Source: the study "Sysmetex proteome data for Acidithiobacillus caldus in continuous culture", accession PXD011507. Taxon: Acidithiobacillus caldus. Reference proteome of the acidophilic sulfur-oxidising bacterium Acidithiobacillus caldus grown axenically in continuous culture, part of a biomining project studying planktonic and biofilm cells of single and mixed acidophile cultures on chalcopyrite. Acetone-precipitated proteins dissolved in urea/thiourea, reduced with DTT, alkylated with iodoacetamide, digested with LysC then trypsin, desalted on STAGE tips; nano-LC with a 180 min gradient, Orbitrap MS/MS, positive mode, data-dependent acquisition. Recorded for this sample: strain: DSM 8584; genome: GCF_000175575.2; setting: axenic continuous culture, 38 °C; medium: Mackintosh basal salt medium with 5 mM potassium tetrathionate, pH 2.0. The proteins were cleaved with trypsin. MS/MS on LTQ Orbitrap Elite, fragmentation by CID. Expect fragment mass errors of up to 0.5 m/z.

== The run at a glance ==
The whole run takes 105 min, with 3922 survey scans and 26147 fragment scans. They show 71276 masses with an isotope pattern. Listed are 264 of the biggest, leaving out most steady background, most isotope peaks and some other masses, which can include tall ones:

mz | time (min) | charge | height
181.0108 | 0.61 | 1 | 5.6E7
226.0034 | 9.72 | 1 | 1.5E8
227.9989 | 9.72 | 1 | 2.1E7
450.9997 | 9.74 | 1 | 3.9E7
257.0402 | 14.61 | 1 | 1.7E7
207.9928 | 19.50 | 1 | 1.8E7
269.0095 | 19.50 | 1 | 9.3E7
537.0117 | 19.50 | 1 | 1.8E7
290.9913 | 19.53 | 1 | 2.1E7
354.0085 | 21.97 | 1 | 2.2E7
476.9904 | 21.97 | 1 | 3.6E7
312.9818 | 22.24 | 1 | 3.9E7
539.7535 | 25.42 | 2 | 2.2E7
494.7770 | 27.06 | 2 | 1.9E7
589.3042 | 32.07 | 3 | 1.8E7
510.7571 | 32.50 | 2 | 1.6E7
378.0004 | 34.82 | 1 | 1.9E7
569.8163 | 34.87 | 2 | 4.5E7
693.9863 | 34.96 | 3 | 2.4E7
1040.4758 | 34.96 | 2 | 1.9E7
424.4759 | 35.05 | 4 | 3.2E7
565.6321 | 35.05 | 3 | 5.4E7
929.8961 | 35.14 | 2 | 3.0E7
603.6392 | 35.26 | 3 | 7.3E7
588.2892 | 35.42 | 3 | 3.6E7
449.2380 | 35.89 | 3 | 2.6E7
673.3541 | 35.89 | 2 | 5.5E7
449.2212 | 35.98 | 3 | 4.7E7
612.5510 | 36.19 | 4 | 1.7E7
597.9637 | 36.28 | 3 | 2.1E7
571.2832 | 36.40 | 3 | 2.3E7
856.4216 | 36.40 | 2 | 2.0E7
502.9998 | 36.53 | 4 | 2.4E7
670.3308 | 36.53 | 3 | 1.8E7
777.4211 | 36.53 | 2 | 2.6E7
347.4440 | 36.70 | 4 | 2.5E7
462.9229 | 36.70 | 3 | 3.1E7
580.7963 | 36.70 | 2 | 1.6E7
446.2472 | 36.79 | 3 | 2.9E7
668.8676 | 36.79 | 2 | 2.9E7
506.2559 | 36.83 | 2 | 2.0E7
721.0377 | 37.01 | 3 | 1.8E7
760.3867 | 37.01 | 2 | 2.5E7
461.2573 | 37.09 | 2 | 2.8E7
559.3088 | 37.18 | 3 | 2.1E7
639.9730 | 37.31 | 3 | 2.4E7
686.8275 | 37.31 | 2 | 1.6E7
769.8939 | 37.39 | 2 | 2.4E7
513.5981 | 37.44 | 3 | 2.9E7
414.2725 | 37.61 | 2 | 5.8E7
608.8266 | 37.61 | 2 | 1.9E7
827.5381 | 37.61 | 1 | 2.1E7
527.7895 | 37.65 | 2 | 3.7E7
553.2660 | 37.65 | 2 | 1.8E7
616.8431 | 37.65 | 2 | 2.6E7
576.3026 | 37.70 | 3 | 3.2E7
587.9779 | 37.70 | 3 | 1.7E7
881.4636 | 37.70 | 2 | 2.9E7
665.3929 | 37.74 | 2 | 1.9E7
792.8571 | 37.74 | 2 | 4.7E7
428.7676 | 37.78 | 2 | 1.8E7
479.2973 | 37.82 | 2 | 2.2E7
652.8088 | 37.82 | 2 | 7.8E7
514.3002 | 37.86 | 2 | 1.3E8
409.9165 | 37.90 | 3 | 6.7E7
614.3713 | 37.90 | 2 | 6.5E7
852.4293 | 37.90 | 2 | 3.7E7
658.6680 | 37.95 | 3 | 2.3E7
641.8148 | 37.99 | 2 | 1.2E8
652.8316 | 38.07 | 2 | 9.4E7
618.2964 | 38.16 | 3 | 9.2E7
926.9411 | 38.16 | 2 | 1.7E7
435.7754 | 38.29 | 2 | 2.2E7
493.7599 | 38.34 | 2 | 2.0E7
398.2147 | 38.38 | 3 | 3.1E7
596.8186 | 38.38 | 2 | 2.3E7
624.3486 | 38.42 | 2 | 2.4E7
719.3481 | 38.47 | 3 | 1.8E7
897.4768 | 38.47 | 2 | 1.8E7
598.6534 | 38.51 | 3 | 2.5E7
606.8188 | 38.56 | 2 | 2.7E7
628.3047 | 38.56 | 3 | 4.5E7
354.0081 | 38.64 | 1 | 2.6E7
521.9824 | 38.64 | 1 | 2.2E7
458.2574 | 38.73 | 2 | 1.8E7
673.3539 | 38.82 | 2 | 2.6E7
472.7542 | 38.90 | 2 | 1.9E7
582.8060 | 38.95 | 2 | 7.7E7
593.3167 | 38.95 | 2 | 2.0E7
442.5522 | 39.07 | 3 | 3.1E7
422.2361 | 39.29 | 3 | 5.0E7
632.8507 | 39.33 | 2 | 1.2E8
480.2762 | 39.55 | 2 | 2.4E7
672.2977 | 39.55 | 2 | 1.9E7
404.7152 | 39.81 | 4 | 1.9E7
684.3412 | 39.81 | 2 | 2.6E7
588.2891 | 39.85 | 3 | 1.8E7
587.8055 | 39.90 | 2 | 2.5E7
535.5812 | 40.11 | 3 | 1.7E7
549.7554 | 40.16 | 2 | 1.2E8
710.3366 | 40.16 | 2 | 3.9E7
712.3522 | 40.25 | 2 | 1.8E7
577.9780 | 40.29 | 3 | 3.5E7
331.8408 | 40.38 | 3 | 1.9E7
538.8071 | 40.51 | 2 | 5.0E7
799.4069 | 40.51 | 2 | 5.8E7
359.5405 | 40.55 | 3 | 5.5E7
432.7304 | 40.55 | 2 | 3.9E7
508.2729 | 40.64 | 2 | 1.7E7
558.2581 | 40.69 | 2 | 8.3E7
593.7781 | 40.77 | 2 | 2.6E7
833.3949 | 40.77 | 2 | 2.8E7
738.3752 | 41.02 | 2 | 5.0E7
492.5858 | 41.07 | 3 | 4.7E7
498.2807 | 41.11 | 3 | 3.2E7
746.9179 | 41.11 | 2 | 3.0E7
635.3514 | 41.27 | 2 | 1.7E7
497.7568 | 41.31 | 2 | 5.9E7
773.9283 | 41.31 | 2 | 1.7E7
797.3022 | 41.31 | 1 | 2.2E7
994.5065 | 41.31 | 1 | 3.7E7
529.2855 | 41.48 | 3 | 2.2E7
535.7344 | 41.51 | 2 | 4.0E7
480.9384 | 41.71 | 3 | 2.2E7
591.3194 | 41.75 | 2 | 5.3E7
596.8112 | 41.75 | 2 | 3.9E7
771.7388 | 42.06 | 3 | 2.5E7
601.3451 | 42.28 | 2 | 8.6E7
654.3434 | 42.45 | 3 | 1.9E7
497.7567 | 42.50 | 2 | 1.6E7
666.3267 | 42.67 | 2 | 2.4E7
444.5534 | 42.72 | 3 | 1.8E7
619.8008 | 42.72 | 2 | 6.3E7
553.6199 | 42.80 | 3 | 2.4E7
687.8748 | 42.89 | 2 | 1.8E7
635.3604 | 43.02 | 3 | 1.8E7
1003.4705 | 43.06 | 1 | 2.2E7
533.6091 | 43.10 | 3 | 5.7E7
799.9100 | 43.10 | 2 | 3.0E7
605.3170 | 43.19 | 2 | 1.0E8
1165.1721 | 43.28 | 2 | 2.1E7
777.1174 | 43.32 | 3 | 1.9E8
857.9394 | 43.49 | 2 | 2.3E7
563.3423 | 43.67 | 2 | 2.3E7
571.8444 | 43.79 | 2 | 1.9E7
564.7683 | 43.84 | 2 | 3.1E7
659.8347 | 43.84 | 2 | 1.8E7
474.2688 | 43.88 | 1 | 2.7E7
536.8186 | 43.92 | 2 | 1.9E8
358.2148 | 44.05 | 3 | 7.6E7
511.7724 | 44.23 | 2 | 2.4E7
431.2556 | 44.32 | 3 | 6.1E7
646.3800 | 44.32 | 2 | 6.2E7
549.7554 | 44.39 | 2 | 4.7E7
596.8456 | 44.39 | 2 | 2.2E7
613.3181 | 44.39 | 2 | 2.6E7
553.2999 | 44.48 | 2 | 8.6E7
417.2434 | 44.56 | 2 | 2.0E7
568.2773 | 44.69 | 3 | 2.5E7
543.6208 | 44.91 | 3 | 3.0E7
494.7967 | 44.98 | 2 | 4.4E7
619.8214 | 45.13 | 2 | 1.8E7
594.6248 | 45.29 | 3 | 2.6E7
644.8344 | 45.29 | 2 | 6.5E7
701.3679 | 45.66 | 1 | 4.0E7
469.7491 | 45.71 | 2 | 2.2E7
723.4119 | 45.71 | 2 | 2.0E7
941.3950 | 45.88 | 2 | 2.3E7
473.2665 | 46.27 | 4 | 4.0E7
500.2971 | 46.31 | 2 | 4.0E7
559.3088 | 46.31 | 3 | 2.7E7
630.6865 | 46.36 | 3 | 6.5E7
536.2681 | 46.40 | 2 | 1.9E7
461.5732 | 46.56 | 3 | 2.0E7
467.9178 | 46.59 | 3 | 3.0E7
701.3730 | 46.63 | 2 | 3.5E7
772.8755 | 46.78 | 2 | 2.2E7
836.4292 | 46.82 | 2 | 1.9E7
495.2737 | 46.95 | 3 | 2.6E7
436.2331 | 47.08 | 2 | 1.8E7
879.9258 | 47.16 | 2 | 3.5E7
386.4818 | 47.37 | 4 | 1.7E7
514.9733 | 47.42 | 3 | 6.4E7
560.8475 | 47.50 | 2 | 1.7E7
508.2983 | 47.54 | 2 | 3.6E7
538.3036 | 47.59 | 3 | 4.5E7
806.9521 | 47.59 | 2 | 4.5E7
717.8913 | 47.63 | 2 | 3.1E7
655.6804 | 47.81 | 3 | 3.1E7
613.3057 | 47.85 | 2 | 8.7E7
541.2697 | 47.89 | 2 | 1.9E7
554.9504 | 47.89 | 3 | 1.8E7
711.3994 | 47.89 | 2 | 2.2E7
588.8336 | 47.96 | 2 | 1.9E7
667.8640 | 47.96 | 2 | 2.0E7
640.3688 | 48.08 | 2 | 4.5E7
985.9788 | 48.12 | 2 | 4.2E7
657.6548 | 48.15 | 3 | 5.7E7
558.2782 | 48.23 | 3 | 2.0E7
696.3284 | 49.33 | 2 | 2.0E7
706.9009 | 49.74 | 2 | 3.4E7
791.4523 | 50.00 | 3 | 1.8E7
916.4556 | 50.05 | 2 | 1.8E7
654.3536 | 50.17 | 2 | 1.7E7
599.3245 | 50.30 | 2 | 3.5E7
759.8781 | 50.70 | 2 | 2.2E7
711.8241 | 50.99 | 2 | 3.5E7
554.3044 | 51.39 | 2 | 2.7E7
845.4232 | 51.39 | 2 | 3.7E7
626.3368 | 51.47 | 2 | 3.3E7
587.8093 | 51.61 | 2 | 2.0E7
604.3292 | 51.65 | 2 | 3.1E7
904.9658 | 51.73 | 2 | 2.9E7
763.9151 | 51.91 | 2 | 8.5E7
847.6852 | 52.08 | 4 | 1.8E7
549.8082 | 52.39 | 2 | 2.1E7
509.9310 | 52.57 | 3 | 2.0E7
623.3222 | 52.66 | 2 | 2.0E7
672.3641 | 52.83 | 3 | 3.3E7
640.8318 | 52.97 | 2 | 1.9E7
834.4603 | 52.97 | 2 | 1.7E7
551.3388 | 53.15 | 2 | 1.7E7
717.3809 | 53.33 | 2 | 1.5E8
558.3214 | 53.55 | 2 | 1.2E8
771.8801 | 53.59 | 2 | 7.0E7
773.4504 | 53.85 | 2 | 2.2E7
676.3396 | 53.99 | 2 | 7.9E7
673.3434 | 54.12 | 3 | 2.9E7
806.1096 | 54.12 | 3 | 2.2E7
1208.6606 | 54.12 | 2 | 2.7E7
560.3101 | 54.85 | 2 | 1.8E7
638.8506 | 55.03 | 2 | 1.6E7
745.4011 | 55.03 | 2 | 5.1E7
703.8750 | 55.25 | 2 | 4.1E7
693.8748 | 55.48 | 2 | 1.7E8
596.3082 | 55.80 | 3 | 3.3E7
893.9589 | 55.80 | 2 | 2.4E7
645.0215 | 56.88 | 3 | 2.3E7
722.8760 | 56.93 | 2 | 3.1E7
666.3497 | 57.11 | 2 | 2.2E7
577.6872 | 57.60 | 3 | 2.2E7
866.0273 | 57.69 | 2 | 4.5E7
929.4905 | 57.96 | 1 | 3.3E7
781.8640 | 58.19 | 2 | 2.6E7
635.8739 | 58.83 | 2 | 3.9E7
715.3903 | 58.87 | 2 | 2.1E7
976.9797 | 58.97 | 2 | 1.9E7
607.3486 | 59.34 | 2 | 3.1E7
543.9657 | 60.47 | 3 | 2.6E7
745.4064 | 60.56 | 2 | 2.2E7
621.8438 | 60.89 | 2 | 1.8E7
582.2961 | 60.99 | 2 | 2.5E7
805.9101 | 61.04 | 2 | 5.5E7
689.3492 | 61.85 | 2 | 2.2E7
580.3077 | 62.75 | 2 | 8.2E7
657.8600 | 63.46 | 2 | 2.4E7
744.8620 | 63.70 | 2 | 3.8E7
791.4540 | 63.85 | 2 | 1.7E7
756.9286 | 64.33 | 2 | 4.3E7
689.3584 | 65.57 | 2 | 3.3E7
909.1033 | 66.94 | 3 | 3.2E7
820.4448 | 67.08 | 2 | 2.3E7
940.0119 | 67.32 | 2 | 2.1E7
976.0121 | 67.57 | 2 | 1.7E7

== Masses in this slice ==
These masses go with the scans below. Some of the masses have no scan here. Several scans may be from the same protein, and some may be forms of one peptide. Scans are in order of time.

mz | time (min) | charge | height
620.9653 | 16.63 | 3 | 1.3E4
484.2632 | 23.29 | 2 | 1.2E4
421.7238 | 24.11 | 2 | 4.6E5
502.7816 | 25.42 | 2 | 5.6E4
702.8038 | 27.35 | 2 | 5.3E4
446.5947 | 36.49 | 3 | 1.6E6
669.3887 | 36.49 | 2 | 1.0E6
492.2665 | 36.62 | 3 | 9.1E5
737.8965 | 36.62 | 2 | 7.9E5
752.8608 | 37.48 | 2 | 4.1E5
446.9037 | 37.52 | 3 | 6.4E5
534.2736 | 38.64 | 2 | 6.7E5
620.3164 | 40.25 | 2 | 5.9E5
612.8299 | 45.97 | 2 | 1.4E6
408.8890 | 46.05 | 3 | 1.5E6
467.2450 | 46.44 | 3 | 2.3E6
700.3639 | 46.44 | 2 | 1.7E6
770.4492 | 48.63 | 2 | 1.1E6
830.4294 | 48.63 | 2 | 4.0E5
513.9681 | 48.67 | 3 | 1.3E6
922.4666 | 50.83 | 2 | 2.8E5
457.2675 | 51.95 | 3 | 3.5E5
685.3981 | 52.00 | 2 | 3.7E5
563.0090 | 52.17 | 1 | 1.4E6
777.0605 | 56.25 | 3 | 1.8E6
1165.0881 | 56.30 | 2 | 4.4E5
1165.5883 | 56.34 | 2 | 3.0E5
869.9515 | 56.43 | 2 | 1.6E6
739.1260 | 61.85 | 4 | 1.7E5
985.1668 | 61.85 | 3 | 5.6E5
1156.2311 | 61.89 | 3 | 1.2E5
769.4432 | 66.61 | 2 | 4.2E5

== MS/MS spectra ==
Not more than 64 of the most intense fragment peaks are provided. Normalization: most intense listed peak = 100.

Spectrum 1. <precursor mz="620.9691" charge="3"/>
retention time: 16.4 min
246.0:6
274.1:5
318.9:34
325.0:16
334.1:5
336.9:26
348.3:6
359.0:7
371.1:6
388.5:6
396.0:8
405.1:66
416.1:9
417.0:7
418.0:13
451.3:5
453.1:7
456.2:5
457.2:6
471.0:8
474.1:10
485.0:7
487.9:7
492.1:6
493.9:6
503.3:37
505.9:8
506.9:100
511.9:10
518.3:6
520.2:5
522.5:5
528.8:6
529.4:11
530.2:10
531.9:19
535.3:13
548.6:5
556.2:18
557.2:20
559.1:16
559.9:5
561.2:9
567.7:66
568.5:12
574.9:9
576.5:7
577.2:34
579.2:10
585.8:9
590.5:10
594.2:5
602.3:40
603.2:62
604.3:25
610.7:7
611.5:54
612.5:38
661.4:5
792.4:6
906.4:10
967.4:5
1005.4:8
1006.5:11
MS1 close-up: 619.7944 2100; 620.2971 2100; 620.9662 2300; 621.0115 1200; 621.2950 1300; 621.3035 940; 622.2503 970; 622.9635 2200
Ions assigned: nothing assigned
Candidates: none found

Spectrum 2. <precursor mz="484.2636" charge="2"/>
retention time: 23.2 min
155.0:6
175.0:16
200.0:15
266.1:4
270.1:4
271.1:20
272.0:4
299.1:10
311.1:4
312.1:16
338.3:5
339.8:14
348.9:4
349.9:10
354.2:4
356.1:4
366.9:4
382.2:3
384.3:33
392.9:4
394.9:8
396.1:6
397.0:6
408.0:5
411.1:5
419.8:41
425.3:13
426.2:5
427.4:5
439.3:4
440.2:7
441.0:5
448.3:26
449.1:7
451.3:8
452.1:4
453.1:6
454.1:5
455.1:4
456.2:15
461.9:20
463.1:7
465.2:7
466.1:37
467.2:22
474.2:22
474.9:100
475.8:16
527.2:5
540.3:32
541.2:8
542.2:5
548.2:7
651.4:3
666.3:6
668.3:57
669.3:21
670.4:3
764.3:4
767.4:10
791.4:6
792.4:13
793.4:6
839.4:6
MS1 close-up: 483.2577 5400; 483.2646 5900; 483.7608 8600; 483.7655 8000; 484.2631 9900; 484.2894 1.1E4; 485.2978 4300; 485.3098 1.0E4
Ions assigned: nothing assigned
Candidates: unassigned

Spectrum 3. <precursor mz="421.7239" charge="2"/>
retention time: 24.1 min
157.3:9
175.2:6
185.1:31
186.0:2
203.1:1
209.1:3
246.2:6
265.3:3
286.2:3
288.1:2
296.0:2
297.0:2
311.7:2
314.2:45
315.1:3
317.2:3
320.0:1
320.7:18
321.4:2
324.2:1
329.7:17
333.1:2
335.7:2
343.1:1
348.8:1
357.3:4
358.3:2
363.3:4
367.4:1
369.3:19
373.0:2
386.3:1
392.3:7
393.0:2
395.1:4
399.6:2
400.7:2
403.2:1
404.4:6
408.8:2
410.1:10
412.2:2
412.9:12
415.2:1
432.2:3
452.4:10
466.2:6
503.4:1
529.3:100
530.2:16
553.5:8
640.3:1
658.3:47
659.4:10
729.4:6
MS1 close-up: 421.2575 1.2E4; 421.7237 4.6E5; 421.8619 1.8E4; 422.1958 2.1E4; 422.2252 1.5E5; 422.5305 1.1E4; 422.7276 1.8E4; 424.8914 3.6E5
Ions assigned: [(175.2, "y1"), (246.2, "y2"), (317.2, "y3"), (432.2, "y4"), (529.3, "y5"), (265.3, "y5^2"), (658.3, "y6"), (329.7, "y6^2"), (729.4, "y7"), (185.1, "b2"), (314.2, "b3"), (320.7, "y6-18^2"), (286.2, "a3"), (157.3, "a2 or y1-18"), (412.9, "prec-18^2"), (530.2, "y5 iso1"), (659.4, "y6 iso1")]
Candidates:
1) LAEPDAAR 99%
Protein: Adenylate kinase (adk, A0A1E7YR64)

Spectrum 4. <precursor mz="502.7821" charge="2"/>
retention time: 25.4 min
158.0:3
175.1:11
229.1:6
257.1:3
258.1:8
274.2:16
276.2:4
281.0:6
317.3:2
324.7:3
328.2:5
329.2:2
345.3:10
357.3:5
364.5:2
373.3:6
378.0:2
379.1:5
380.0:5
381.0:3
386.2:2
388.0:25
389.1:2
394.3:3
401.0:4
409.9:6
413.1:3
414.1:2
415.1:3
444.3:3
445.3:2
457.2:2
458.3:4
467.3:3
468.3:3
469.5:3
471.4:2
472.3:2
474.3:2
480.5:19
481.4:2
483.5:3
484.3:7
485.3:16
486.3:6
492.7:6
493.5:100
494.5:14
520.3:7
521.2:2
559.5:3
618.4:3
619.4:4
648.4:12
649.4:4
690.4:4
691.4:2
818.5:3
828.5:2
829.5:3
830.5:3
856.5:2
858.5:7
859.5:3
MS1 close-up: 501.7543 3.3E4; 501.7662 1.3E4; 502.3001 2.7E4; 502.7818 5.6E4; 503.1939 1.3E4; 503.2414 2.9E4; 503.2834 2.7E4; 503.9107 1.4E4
Ions assigned: [(357.3, "y3"), (485.3, "y4"), (520.3, "b4"), (648.4, "b5"), (858.5, "b7"), (468.3, "y4-17"), (493.5, "prec-18^2"), (486.3, "y4 iso1"), (521.2, "b4 iso1"), (649.4, "b5 iso1"), (859.5, "b7 iso1")]
Candidates:
1) YRAEQPLK 40%
Protein: Adenosylhomocysteinase (ahcY, A0A1E7YY91), if the peptide is right

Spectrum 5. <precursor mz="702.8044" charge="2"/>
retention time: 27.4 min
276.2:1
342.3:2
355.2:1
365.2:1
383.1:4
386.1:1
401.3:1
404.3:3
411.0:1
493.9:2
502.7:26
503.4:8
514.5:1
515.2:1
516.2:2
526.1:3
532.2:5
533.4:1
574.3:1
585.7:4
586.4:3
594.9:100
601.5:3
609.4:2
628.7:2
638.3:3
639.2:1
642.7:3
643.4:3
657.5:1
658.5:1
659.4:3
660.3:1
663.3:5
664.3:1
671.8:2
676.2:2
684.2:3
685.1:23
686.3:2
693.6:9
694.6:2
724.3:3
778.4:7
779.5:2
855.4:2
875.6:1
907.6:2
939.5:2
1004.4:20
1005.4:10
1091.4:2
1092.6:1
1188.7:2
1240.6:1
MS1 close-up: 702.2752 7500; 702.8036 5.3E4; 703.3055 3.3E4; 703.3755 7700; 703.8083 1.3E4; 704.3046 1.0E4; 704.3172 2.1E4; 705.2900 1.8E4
Ions assigned: [(404.3, "y3"), (532.2, "y4"), (663.3, "y5"), (778.4, "y6"), (1004.4, "y8"), (502.7, "y8^2"), (594.9, "y10^2"), (638.3, "y11^2"), (493.9, "y8-18^2"), (585.7, "y10-18^2"), (383.1, "b4-18"), (724.3, "b7-18"), (693.6, "prec-18^2"), (533.4, "y4 iso1"), (664.3, "y5 iso1"), (779.5, "y6 iso1"), (1005.4, "y8 iso1")]
Candidates:
1) ESPSPEDMQQEK 99%
Protein: Prolyl 4-hydroxylase alpha subunit Fe(2+) 2OG dioxygenase domain-containing protein (BAE27_14870, A0A1E7YJ51)

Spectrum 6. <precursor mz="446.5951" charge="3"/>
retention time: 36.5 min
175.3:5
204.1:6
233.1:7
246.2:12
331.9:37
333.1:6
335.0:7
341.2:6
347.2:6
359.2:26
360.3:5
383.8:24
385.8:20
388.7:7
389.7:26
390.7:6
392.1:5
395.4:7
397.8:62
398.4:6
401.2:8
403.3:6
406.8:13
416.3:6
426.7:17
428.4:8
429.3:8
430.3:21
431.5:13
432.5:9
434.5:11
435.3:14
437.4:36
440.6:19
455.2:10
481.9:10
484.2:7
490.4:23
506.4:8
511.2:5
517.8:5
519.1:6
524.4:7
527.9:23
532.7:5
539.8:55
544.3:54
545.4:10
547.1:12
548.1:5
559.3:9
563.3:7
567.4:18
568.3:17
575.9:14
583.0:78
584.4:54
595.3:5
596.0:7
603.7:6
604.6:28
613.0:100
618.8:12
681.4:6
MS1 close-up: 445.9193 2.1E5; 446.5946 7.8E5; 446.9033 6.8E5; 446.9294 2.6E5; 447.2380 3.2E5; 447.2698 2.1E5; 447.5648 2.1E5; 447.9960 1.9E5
Ions assigned: [(175.3, "y1"), (246.2, "y2"), (359.2, "y3"), (430.3, "y4"), (544.3, "y5"), (385.8, "y7^2"), (527.9, "y9^2"), (584.4, "y10^2"), (613.0, "y11^2"), (397.8, "b7^2"), (455.2, "b8^2"), (490.4, "b9^2"), (547.1, "b10^2"), (341.2, "y3-18"), (360.3, "y3 iso1"), (545.4, "y5 iso1")]
Candidates:
1) LGLRQPENAIAR 99%
Protein: Carbamoyl phosphate synthase large chain (carB, A0A1E7YTY9)

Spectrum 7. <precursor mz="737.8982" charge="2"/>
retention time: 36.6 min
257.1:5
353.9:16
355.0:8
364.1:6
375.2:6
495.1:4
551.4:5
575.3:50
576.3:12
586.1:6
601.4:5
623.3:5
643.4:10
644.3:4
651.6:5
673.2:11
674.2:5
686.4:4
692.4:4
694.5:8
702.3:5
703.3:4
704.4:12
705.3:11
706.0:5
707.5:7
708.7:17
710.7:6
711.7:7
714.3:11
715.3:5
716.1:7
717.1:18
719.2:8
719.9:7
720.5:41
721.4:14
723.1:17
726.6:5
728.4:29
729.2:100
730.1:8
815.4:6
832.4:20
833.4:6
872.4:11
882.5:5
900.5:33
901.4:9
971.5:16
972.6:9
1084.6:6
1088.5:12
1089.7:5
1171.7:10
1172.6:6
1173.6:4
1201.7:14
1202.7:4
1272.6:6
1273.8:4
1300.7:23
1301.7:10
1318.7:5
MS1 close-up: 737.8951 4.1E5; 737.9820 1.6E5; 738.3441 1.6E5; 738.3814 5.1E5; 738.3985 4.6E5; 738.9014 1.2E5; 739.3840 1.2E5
Ions assigned: [(575.3, "y5"), (704.4, "y6"), (832.4, "y7"), (551.4, "y9^2"), (643.4, "b7"), (900.5, "b9"), (1088.5, "b11"), (1201.7, "b12"), (1300.7, "b13"), (257.1, "y2-17"), (686.4, "y6-18"), (815.4, "y7-17"), (971.5, "y8-17"), (1084.6, "y9-17"), (1171.7, "y10-17"), (882.5, "b9-18"), (872.4, "a9"), (1272.6, "a13"), (729.2, "prec-18^2"), (576.3, "y5 iso1"), (644.3, "b7 iso1"), (833.4, "y7 iso1"), (901.4, "b9 iso1"), (972.6, "y8-17 iso1"), (1089.7, "b11 iso1"), (1172.6, "y10-17 iso1"), (1202.7, "b12 iso1"), (1301.7, "b13 iso1")]
Candidates:
1) GSAASLRQEGMIVR 99%
Protein: Adenosylhomocysteinase (ahcY, A0A1E7YY91)

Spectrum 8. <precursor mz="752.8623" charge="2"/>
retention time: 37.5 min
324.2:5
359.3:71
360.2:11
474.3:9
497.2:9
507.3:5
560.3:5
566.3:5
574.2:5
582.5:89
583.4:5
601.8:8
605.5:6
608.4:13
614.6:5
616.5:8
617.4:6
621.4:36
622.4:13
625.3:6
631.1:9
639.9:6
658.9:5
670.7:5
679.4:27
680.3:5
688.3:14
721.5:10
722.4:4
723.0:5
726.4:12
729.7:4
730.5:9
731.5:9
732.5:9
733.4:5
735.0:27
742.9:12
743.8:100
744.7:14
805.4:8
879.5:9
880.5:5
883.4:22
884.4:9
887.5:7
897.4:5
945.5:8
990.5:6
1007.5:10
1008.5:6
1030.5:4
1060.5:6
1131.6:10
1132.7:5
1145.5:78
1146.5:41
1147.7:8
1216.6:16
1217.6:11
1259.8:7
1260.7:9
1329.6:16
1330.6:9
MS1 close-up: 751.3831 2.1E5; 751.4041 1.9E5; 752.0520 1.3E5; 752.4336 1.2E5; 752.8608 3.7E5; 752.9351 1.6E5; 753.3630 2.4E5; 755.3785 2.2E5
Ions assigned: [(507.3, "y4"), (608.4, "y5"), (721.5, "y6"), (945.5, "y8"), (1060.5, "y9"), (1131.6, "y10"), (566.3, "y10^2"), (1260.7, "y11"), (631.1, "y11^2"), (679.4, "y12^2"), (560.3, "b5"), (897.4, "b8"), (879.5, "b8-18"), (743.8, "prec-18^2"), (722.4, "y6 iso1"), (880.5, "b8-18 iso1"), (1132.7, "y10 iso1")]
Candidates:
1) FPEADSHLTTQMK 99%
Protein: Carbamoyl phosphate synthase large chain (carB, A0A1E7YTY9)

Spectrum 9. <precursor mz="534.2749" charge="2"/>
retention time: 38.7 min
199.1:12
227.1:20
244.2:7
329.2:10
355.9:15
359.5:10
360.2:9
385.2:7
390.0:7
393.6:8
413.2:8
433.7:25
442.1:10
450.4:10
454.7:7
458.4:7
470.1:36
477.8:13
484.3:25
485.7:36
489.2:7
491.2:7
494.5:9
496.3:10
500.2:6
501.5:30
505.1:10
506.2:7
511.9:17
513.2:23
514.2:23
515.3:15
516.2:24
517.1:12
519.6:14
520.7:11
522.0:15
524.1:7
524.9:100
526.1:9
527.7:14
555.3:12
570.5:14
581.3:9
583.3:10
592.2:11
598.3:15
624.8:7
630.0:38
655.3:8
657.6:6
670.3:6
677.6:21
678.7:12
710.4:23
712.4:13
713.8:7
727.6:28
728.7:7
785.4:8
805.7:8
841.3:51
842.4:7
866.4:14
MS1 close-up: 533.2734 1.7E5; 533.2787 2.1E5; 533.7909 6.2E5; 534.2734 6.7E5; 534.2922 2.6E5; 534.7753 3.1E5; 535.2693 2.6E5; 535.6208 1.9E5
Ions assigned: [(413.2, "y4"), (470.1, "y5"), (583.3, "y6"), (712.4, "y7"), (841.3, "y8"), (477.8, "y9^2"), (227.1, "b2"), (598.3, "b5"), (655.3, "b6"), (199.1, "a2"), (524.9, "prec-18^2"), (842.4, "y8 iso1")]
Candidates:
1) ILEELGEAHG 99%
Protein: Adenylate kinase (adk, A0A1E7YR64)

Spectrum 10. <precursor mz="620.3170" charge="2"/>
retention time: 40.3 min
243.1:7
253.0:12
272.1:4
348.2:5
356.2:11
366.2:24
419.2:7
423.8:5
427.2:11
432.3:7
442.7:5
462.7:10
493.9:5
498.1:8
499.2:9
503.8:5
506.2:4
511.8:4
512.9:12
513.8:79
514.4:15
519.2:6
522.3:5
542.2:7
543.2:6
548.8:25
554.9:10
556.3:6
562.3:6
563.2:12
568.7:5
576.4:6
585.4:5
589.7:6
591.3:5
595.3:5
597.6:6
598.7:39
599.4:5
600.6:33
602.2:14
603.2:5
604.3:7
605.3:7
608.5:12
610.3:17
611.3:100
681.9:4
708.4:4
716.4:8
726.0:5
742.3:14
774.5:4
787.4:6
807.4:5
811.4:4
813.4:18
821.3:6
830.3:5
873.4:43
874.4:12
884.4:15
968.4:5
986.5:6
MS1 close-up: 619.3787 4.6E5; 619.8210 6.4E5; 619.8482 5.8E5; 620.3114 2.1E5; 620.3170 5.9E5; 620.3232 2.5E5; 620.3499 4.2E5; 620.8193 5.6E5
Ions assigned: [(272.1, "y2"), (419.2, "y3"), (556.3, "y4"), (742.3, "y6"), (813.4, "y7"), (884.4, "y8"), (442.7, "y8^2"), (499.2, "y9^2"), (563.2, "y10^2"), (243.1, "b2"), (356.2, "b3"), (427.2, "b4"), (498.1, "b5"), (821.3, "b8"), (968.4, "b9"), (611.3, "prec-18^2")]
Candidates:
1) [Carbamyl]-AQIAAGEHFPR 80%
Protein: Carbamoyl phosphate synthase large chain (carB, A0A1E7YTY9), if the peptide is right

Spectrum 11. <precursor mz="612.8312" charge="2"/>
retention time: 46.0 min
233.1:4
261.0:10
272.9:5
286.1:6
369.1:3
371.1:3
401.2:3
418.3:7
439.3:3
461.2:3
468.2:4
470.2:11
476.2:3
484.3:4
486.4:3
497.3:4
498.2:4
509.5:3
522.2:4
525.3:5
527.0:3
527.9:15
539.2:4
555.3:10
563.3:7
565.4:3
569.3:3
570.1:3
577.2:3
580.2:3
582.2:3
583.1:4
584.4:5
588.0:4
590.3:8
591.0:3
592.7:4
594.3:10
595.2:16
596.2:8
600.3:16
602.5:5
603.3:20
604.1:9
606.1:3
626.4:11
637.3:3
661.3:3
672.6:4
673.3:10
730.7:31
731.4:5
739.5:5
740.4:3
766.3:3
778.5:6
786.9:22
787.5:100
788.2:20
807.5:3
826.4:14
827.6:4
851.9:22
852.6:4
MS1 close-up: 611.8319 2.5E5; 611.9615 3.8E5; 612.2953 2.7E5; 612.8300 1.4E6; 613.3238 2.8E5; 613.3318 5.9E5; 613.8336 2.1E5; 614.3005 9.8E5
Ions assigned: [(418.3, "y3"), (555.3, "y4"), (626.4, "y5"), (739.5, "y6"), (826.4, "y7"), (470.2, "y8^2"), (527.9, "y9^2"), (286.1, "b3"), (486.4, "b5"), (807.5, "b8"), (401.2, "y3-17"), (468.2, "b5-18"), (371.1, "a4"), (740.4, "y6 iso1"), (827.6, "y7 iso1")]
Candidates:
1) VADISLAHWGR 99%
Protein: Adenosylhomocysteinase (ahcY, A0A1E7YY91)

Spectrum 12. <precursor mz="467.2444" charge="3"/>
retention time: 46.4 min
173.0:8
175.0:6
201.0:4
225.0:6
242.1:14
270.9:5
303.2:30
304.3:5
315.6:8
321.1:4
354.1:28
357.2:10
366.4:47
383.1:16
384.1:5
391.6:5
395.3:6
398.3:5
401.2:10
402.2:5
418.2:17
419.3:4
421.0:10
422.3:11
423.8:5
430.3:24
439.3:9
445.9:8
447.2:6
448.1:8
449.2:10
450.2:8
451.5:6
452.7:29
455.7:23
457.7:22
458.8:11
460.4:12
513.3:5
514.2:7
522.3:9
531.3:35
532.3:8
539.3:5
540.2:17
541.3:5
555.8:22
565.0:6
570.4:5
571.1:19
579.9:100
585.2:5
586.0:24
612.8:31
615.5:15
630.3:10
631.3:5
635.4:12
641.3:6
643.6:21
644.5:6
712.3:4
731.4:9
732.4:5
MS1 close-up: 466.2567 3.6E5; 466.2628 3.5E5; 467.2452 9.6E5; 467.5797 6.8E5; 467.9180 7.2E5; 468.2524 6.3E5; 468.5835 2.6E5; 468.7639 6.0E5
Ions assigned: [(175.0, "y1"), (540.2, "y4"), (641.3, "y5"), (712.3, "y6"), (430.3, "y7^2"), (579.9, "y10^2"), (242.1, "b2"), (357.2, "b3"), (522.3, "y9^2 or y4-18")]
Candidates:
1) LQDLAFATPHMR 99%
Protein: Carbamoyl phosphate synthase large chain (carB, A0A1E7YTY9)

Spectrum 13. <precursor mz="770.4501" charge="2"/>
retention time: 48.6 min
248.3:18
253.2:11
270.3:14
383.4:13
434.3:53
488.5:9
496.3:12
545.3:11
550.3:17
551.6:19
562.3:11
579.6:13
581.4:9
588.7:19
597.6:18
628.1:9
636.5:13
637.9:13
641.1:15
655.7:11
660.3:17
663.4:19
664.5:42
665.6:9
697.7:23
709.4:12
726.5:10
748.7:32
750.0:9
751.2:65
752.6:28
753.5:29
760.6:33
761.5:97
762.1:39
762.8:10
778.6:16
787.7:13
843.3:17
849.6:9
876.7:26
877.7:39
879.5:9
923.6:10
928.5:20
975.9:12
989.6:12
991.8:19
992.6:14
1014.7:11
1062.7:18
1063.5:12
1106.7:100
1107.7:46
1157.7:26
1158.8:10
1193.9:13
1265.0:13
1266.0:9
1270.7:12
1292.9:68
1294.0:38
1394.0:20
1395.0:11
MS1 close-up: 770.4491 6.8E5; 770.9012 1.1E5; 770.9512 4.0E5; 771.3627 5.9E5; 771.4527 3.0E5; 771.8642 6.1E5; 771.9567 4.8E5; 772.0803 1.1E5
Ions assigned: [(248.3, "y2"), (434.3, "y4"), (663.4, "y6"), (989.6, "y9"), (1157.7, "y11"), (579.6, "y11^2"), (1270.7, "y12"), (270.3, "b2"), (383.4, "b3"), (551.6, "b5"), (664.5, "b6"), (778.6, "b7"), (877.7, "b8"), (991.8, "b9"), (1106.7, "b10"), (1193.9, "b11"), (597.6, "b11^2"), (1292.9, "b12"), (1394.0, "b13"), (697.7, "b13^2"), (760.6, "b7-18"), (849.6, "a8"), (761.5, "prec-18^2"), (665.6, "b6 iso1"), (1107.7, "b10 iso1"), (1158.8, "y11 iso1"), (1294.0, "b12 iso1"), (1395.0, "b13 iso1")]
Candidates:
1) LRIPAINVNDSVTK 99%
Protein: Adenosylhomocysteinase (ahcY, A0A1E7YY91)

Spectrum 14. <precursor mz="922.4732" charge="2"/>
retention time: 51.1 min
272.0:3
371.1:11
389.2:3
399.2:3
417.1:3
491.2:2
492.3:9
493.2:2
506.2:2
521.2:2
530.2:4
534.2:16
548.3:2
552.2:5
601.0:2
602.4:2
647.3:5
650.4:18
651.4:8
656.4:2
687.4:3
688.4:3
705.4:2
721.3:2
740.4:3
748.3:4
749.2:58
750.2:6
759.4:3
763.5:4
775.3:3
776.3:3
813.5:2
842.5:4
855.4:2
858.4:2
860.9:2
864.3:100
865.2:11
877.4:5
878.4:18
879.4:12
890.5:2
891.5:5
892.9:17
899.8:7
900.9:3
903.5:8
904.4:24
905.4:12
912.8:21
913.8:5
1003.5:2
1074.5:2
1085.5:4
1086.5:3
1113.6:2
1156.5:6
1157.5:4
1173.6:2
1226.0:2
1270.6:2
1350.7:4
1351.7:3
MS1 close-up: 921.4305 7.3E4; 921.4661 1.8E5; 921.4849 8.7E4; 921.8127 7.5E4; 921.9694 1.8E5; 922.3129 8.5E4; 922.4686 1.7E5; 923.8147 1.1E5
Ions assigned: [(492.3, "y4"), (705.4, "y6"), (1173.6, "y10"), (749.2, "y13^2"), (813.5, "y14^2"), (864.3, "y15^2"), (740.4, "b7"), (903.5, "b8"), (1350.7, "b12"), (687.4, "y6-18"), (759.4, "y7-17"), (1085.5, "y9-17"), (1156.5, "y10-17"), (912.8, "prec-18^2"), (493.2, "y4 iso1"), (1086.5, "y9-17 iso1"), (1157.5, "y10-17 iso1"), (1351.7, "b12 iso1")]
Candidates:
1) DTEPLIAYYAGRPGYR selected as M+2 99%
Protein: Adenylate kinase (adk, A0A1E7YR64)

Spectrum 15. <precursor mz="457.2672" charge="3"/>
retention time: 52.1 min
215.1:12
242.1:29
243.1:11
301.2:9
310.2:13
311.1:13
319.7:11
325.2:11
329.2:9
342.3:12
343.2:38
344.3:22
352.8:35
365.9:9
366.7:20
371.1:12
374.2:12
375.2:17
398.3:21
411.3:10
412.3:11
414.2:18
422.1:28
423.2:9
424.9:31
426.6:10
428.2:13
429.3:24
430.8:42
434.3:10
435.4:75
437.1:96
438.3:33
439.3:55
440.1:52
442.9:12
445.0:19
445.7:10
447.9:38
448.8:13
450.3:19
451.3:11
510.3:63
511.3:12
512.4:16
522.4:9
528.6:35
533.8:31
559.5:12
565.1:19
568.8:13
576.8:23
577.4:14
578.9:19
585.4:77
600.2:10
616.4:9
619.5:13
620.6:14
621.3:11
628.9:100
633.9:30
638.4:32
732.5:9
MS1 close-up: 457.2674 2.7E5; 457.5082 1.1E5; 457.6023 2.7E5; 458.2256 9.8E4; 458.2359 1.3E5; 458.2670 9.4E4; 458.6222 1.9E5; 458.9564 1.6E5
Ions assigned: [(510.3, "y4"), (638.4, "y5"), (424.9, "y7^2"), (528.6, "y9^2"), (585.4, "y10^2"), (628.9, "y11^2"), (522.4, "b5"), (310.2, "b6^2"), (732.5, "b7"), (366.7, "b7^2"), (430.8, "b8^2"), (512.4, "b9^2"), (568.8, "b10^2"), (511.3, "y4 iso1")]
Candidates:
1) LSIHAPLQYLSK 99%
Protein: 7-cyano-7-deazaguanine synthase (queC, A0A1E7YMY3)

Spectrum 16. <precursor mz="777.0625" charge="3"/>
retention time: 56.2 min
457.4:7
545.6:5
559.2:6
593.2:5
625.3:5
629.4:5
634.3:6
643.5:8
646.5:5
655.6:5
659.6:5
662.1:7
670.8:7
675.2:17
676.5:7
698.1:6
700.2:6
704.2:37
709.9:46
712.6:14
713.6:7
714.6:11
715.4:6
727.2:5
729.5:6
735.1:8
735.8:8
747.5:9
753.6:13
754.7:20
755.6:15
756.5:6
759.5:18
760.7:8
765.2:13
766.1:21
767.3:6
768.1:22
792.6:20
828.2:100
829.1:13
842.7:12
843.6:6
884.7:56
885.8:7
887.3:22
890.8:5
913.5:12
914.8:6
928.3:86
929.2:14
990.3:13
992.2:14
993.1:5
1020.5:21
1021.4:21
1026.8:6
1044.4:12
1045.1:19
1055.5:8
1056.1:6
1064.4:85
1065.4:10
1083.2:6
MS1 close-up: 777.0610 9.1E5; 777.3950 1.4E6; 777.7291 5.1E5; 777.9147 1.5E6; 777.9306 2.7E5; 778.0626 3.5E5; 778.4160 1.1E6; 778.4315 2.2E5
Ions assigned: [(714.6, "y6"), (842.7, "y8"), (913.5, "y9"), (735.1, "y15^2"), (792.6, "y16^2"), (828.2, "y17^2"), (884.7, "y18^2"), (928.3, "y19^2"), (992.2, "y20^2"), (1020.5, "y21^2"), (1064.4, "y22^2"), (709.9, "y22^3"), (675.2, "b7"), (643.5, "b14-18^2"), (753.6, "y23^3 or y7-18"), (843.6, "y8 iso1")]
Candidates:
1) AMSGQSLADQGVSAIAAGPHFSVK 99%
Protein: Carbamoyl phosphate synthase large chain (carB, A0A1E7YTY9)

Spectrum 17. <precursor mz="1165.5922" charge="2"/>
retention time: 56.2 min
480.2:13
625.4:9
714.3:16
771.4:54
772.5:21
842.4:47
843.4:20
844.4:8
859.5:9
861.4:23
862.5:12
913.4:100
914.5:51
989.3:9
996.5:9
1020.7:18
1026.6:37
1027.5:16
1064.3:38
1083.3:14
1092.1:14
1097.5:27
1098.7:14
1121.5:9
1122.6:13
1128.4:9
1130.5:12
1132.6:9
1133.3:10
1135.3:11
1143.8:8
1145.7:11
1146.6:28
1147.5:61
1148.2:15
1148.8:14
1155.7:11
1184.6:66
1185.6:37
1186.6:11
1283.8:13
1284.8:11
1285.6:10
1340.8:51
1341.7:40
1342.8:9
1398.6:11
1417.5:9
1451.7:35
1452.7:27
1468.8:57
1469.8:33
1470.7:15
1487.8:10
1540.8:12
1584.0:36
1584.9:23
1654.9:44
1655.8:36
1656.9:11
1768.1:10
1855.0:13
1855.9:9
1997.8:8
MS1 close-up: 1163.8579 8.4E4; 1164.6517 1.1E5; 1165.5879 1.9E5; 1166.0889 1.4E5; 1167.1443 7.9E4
Ions assigned: [(480.2, "y4"), (714.3, "y6"), (771.4, "y7"), (842.4, "y8"), (913.4, "y9"), (1026.6, "y10"), (1097.5, "y11"), (1184.6, "y12"), (1283.8, "y13"), (1340.8, "y14"), (1468.8, "y15"), (1584.0, "y16"), (1654.9, "y17"), (1768.1, "y18"), (1855.0, "y19"), (1020.7, "y21^2"), (1064.3, "y22^2"), (861.4, "b9"), (1145.7, "b12"), (1487.8, "b16"), (1092.1, "b23^2"), (1128.4, "b12-17"), (1398.6, "b15-18"), (1540.8, "b17-18"), (772.5, "y7 iso1"), (862.5, "b9 iso1"), (914.5, "y9 iso1"), (1027.5, "y10 iso1"), (1098.7, "y11 iso1"), (1185.6, "y12 iso1"), (1284.8, "y13 iso1"), (1341.7, "y14 iso1"), (1469.8, "y15 iso1"), (1584.9, "y16 iso1"), (1655.8, "y17 iso1"), (1855.9, "y19 iso1")]
Candidates:
1) AMSGQSLADQGVSAIAAGPHFSVK selected as M+1 99%
Protein: Carbamoyl phosphate synthase large chain (carB, A0A1E7YTY9)

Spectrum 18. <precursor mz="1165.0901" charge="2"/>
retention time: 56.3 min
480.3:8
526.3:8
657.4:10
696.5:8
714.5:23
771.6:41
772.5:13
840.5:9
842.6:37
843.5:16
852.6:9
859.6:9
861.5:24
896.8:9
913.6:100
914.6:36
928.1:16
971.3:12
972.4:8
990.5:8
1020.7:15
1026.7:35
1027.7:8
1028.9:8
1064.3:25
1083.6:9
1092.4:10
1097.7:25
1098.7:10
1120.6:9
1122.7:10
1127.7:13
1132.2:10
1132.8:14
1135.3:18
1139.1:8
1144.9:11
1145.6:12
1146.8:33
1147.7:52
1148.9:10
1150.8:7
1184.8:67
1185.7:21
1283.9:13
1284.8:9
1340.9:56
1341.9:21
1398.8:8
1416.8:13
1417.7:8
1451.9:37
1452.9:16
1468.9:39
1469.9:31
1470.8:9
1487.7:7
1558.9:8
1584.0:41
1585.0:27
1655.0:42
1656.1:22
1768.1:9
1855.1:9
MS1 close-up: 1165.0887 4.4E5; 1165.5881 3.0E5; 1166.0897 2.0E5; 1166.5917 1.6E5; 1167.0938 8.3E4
The same neutral mass as scan 16, in a different charge state and at about the same time. Shared peaks include scan 16's y6, y8, y9, y19^2, y21^2 and y22^2.
Ions assigned: [(480.3, "y4"), (714.5, "y6"), (771.6, "y7"), (842.6, "y8"), (913.6, "y9"), (1026.7, "y10"), (1097.7, "y11"), (1184.8, "y12"), (1283.9, "y13"), (1340.9, "y14"), (1468.9, "y15"), (1584.0, "y16"), (1655.0, "y17"), (1768.1, "y18"), (1855.1, "y19"), (928.1, "y19^2"), (1020.7, "y21^2"), (1064.3, "y22^2"), (861.5, "b9"), (1145.6, "b12"), (1416.8, "b15"), (1487.7, "b16"), (1558.9, "b17"), (1092.4, "b23^2"), (696.5, "y6-18"), (1451.9, "y15-17"), (657.4, "b7-18"), (1127.7, "b12-18"), (1398.8, "b15-18"), (772.5, "y7 iso1"), (914.6, "y9 iso1"), (1027.7, "y10 iso1"), (1098.7, "y11 iso1"), (1185.7, "y12 iso1"), (1284.8, "y13 iso1"), (1341.9, "y14 iso1"), (1417.7, "b15 iso1"), (1452.9, "y15-17 iso1"), (1469.9, "y15 iso1"), (1585.0, "y16 iso1"), (1656.1, "y17 iso1")]
Candidates:
1) AMSGQSLADQGVSAIAAGPHFSVK 99%
Protein: Carbamoyl phosphate synthase large chain (carB, A0A1E7YTY9)

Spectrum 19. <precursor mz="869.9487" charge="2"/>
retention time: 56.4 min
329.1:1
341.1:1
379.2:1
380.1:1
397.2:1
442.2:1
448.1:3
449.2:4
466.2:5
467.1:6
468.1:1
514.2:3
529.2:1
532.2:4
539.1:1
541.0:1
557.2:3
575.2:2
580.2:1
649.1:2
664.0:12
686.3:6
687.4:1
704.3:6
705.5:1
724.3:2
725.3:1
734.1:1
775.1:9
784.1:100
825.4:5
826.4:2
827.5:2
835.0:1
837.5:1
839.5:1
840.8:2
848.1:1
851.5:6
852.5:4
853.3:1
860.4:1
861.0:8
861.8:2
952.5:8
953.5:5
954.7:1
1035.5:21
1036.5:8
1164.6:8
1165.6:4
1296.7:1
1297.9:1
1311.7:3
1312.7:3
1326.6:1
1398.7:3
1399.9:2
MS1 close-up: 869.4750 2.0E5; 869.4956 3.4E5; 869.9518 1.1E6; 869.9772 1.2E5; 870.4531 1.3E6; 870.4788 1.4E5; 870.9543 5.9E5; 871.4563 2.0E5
Ions assigned: [(724.3, "y6"), (1035.5, "y9"), (1164.6, "y10"), (1311.7, "y11"), (1398.7, "y12"), (784.1, "y14^2"), (575.2, "b6"), (704.3, "b7"), (775.1, "y14-18^2"), (825.4, "y15-18^2"), (557.2, "b6-18"), (686.3, "b7-18"), (861.0, "prec-18^2"), (687.4, "b7-18 iso1"), (1036.5, "y9 iso1"), (1165.6, "y10 iso1"), (1312.7, "y11 iso1"), (1399.9, "y12 iso1")]
Candidates:
1) ATPASFEPTIDYVVTK 90%
Protein: Carbamoyl phosphate synthase large chain (carB, A0A1E7YTY9)

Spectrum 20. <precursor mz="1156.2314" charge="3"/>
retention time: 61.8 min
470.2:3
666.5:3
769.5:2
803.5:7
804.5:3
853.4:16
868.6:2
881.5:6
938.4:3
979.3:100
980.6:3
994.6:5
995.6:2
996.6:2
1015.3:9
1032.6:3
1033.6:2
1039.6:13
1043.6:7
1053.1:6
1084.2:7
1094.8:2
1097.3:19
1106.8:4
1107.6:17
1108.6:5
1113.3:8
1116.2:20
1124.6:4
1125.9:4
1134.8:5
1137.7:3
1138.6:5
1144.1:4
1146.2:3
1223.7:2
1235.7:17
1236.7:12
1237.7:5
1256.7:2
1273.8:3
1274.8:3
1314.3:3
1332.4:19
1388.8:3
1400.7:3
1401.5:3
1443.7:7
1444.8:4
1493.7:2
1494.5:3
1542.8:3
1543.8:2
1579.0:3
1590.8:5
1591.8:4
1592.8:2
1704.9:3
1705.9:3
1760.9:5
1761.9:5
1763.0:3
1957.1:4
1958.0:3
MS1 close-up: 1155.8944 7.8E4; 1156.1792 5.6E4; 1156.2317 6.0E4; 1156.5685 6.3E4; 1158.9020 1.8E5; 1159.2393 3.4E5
Ions assigned: nothing assigned
Candidates: none found

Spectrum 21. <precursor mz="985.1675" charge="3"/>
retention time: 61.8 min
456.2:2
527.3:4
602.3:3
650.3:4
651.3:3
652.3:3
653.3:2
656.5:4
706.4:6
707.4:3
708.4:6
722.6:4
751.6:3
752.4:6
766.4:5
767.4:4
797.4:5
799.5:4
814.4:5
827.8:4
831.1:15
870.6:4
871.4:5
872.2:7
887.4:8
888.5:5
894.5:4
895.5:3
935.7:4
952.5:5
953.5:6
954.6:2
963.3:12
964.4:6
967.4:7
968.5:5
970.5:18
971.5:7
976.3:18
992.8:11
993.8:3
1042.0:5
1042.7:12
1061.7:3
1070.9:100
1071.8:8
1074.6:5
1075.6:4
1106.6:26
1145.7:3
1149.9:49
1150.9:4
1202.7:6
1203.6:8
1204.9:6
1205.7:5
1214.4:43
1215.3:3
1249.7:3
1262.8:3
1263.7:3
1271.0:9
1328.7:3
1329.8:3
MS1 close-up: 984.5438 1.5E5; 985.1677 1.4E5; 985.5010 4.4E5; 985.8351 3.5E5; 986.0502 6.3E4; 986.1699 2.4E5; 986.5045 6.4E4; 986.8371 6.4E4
Ions assigned: [(1203.6, "y10"), (831.1, "y15^2"), (887.4, "y16^2"), (992.8, "y18^2"), (1070.9, "y20^2"), (1106.6, "y21^2"), (1149.9, "y22^2"), (1214.4, "y23^2"), (1271.0, "y24^2"), (527.3, "b5"), (656.5, "b6"), (814.4, "b8"), (970.5, "b10"), (976.3, "b20^2"), (952.5, "b10-18"), (953.5, "b10-17"), (954.6, "b10-17 iso1"), (971.5, "b10 iso1")]
Candidates:
1) LANDLESAGVPIIGTSPDSIDLAEDRER 90%
Protein: Carbamoyl phosphate synthase large chain (carB, A0A1E7YTY9)

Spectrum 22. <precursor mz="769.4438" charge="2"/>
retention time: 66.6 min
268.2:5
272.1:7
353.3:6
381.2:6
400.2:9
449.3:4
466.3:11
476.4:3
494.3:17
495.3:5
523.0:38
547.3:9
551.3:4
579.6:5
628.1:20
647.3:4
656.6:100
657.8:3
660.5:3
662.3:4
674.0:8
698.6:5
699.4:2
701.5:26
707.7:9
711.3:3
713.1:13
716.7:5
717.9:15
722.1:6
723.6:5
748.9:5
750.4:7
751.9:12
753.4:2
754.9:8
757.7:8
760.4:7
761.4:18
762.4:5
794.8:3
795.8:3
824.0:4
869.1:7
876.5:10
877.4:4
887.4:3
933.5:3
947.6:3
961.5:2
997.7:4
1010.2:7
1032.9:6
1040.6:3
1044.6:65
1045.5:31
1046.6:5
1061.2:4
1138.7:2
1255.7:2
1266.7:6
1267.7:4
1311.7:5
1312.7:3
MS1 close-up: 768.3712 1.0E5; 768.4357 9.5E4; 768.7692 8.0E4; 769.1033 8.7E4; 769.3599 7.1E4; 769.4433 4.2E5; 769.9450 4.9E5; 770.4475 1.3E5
Ions assigned: [(272.1, "y2"), (400.2, "y3"), (547.3, "y4"), (660.5, "y5"), (761.4, "y6"), (876.5, "y7"), (947.6, "y8"), (1044.6, "y9"), (523.0, "y9^2"), (628.1, "y11^2"), (1311.7, "y12"), (656.6, "y12^2"), (713.1, "y13^2"), (381.2, "b4"), (494.3, "b5"), (662.3, "b7"), (1138.7, "b11"), (1266.7, "b12"), (476.4, "b5-18"), (353.3, "a4"), (466.3, "a5"), (495.3, "b5 iso1"), (762.4, "y6 iso1"), (877.4, "y7 iso1"), (1045.5, "y9 iso1"), (1267.7, "b12 iso1"), (1312.7, "y12 iso1")]
Candidates:
1) LLGPLPADTLFQPR 99%
Protein: 4-hydroxythreonine-4-phosphate dehydrogenase (pdxA, A0A1E7YJV2)

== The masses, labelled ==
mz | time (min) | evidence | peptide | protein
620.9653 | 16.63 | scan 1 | unassigned | -
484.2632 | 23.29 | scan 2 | unassigned | -
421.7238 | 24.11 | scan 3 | LAEPDAAR | adk
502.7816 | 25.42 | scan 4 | YRAEQPLK (only a guess) | ahcY, if the peptide is right
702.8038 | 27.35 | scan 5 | ESPSPEDMQQEK | Prolyl 4-hydroxylase alpha subunit Fe(2+) 2OG dioxygenase domain-containing protein (A0A1E7YJ51)
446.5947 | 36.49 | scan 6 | LGLRQPENAIAR | carB
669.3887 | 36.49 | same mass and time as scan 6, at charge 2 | LGLRQPENAIAR | carB
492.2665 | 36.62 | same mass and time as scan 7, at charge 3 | GSAASLRQEGMIVR | ahcY
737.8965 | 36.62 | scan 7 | GSAASLRQEGMIVR | ahcY
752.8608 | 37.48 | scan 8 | FPEADSHLTTQMK | carB
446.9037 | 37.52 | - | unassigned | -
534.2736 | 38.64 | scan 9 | ILEELGEAHG | adk
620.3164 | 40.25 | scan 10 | [Carbamyl]-AQIAAGEHFPR (uncertain) | carB, if the peptide is right
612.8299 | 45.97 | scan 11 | VADISLAHWGR | ahcY
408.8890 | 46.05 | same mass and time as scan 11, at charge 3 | VADISLAHWGR | ahcY
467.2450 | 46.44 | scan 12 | LQDLAFATPHMR | carB
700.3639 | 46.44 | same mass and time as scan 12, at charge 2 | LQDLAFATPHMR | carB
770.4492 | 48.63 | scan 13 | LRIPAINVNDSVTK | ahcY
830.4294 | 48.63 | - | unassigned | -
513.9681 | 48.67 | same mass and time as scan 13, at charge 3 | LRIPAINVNDSVTK | ahcY
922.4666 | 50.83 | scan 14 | DTEPLIAYYAGRPGYR selected as M+2 | adk
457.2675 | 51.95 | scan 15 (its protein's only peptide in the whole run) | LSIHAPLQYLSK | queC (rests on one peptide)
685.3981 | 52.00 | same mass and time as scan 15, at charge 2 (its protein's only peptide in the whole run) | LSIHAPLQYLSK | queC (rests on one peptide)
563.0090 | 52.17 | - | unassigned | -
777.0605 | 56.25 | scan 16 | AMSGQSLADQGVSAIAAGPHFSVK | carB
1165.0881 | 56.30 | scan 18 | AMSGQSLADQGVSAIAAGPHFSVK | carB
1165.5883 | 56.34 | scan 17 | AMSGQSLADQGVSAIAAGPHFSVK selected as M+1 | carB
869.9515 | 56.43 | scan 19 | ATPASFEPTIDYVVTK | carB
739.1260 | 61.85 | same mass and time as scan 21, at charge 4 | LANDLESAGVPIIGTSPDSIDLAEDRER | carB
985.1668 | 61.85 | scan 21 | LANDLESAGVPIIGTSPDSIDLAEDRER | carB
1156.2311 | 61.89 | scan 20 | unassigned | -
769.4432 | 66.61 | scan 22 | LLGPLPADTLFQPR | pdxA

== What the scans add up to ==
- Scans 3, 9 and 14: 3 peptides of Adenylate kinase (adk, A0A1E7YR64). These scans cover residues 28-35, 134-149 and 164-173 of its 173 residues.
- Scans 6, 8, 12, 16, 17, 18, 19 and 21: 6 peptides of Carbamoyl phosphate synthase large chain (carB, A0A1E7YTY9). These scans cover residues 342-357, 366-378, 648-675, 683-694, 866-889 and 1065-1076 of its 1076 residues. Scan 10 may belong here too.
- Scans 7, 11 and 13: 3 peptides of Adenosylhomocysteinase (ahcY, A0A1E7YY91). These scans cover residues 13-23, 178-191 and 232-245 of its 468 residues. Scan 4 may belong here too.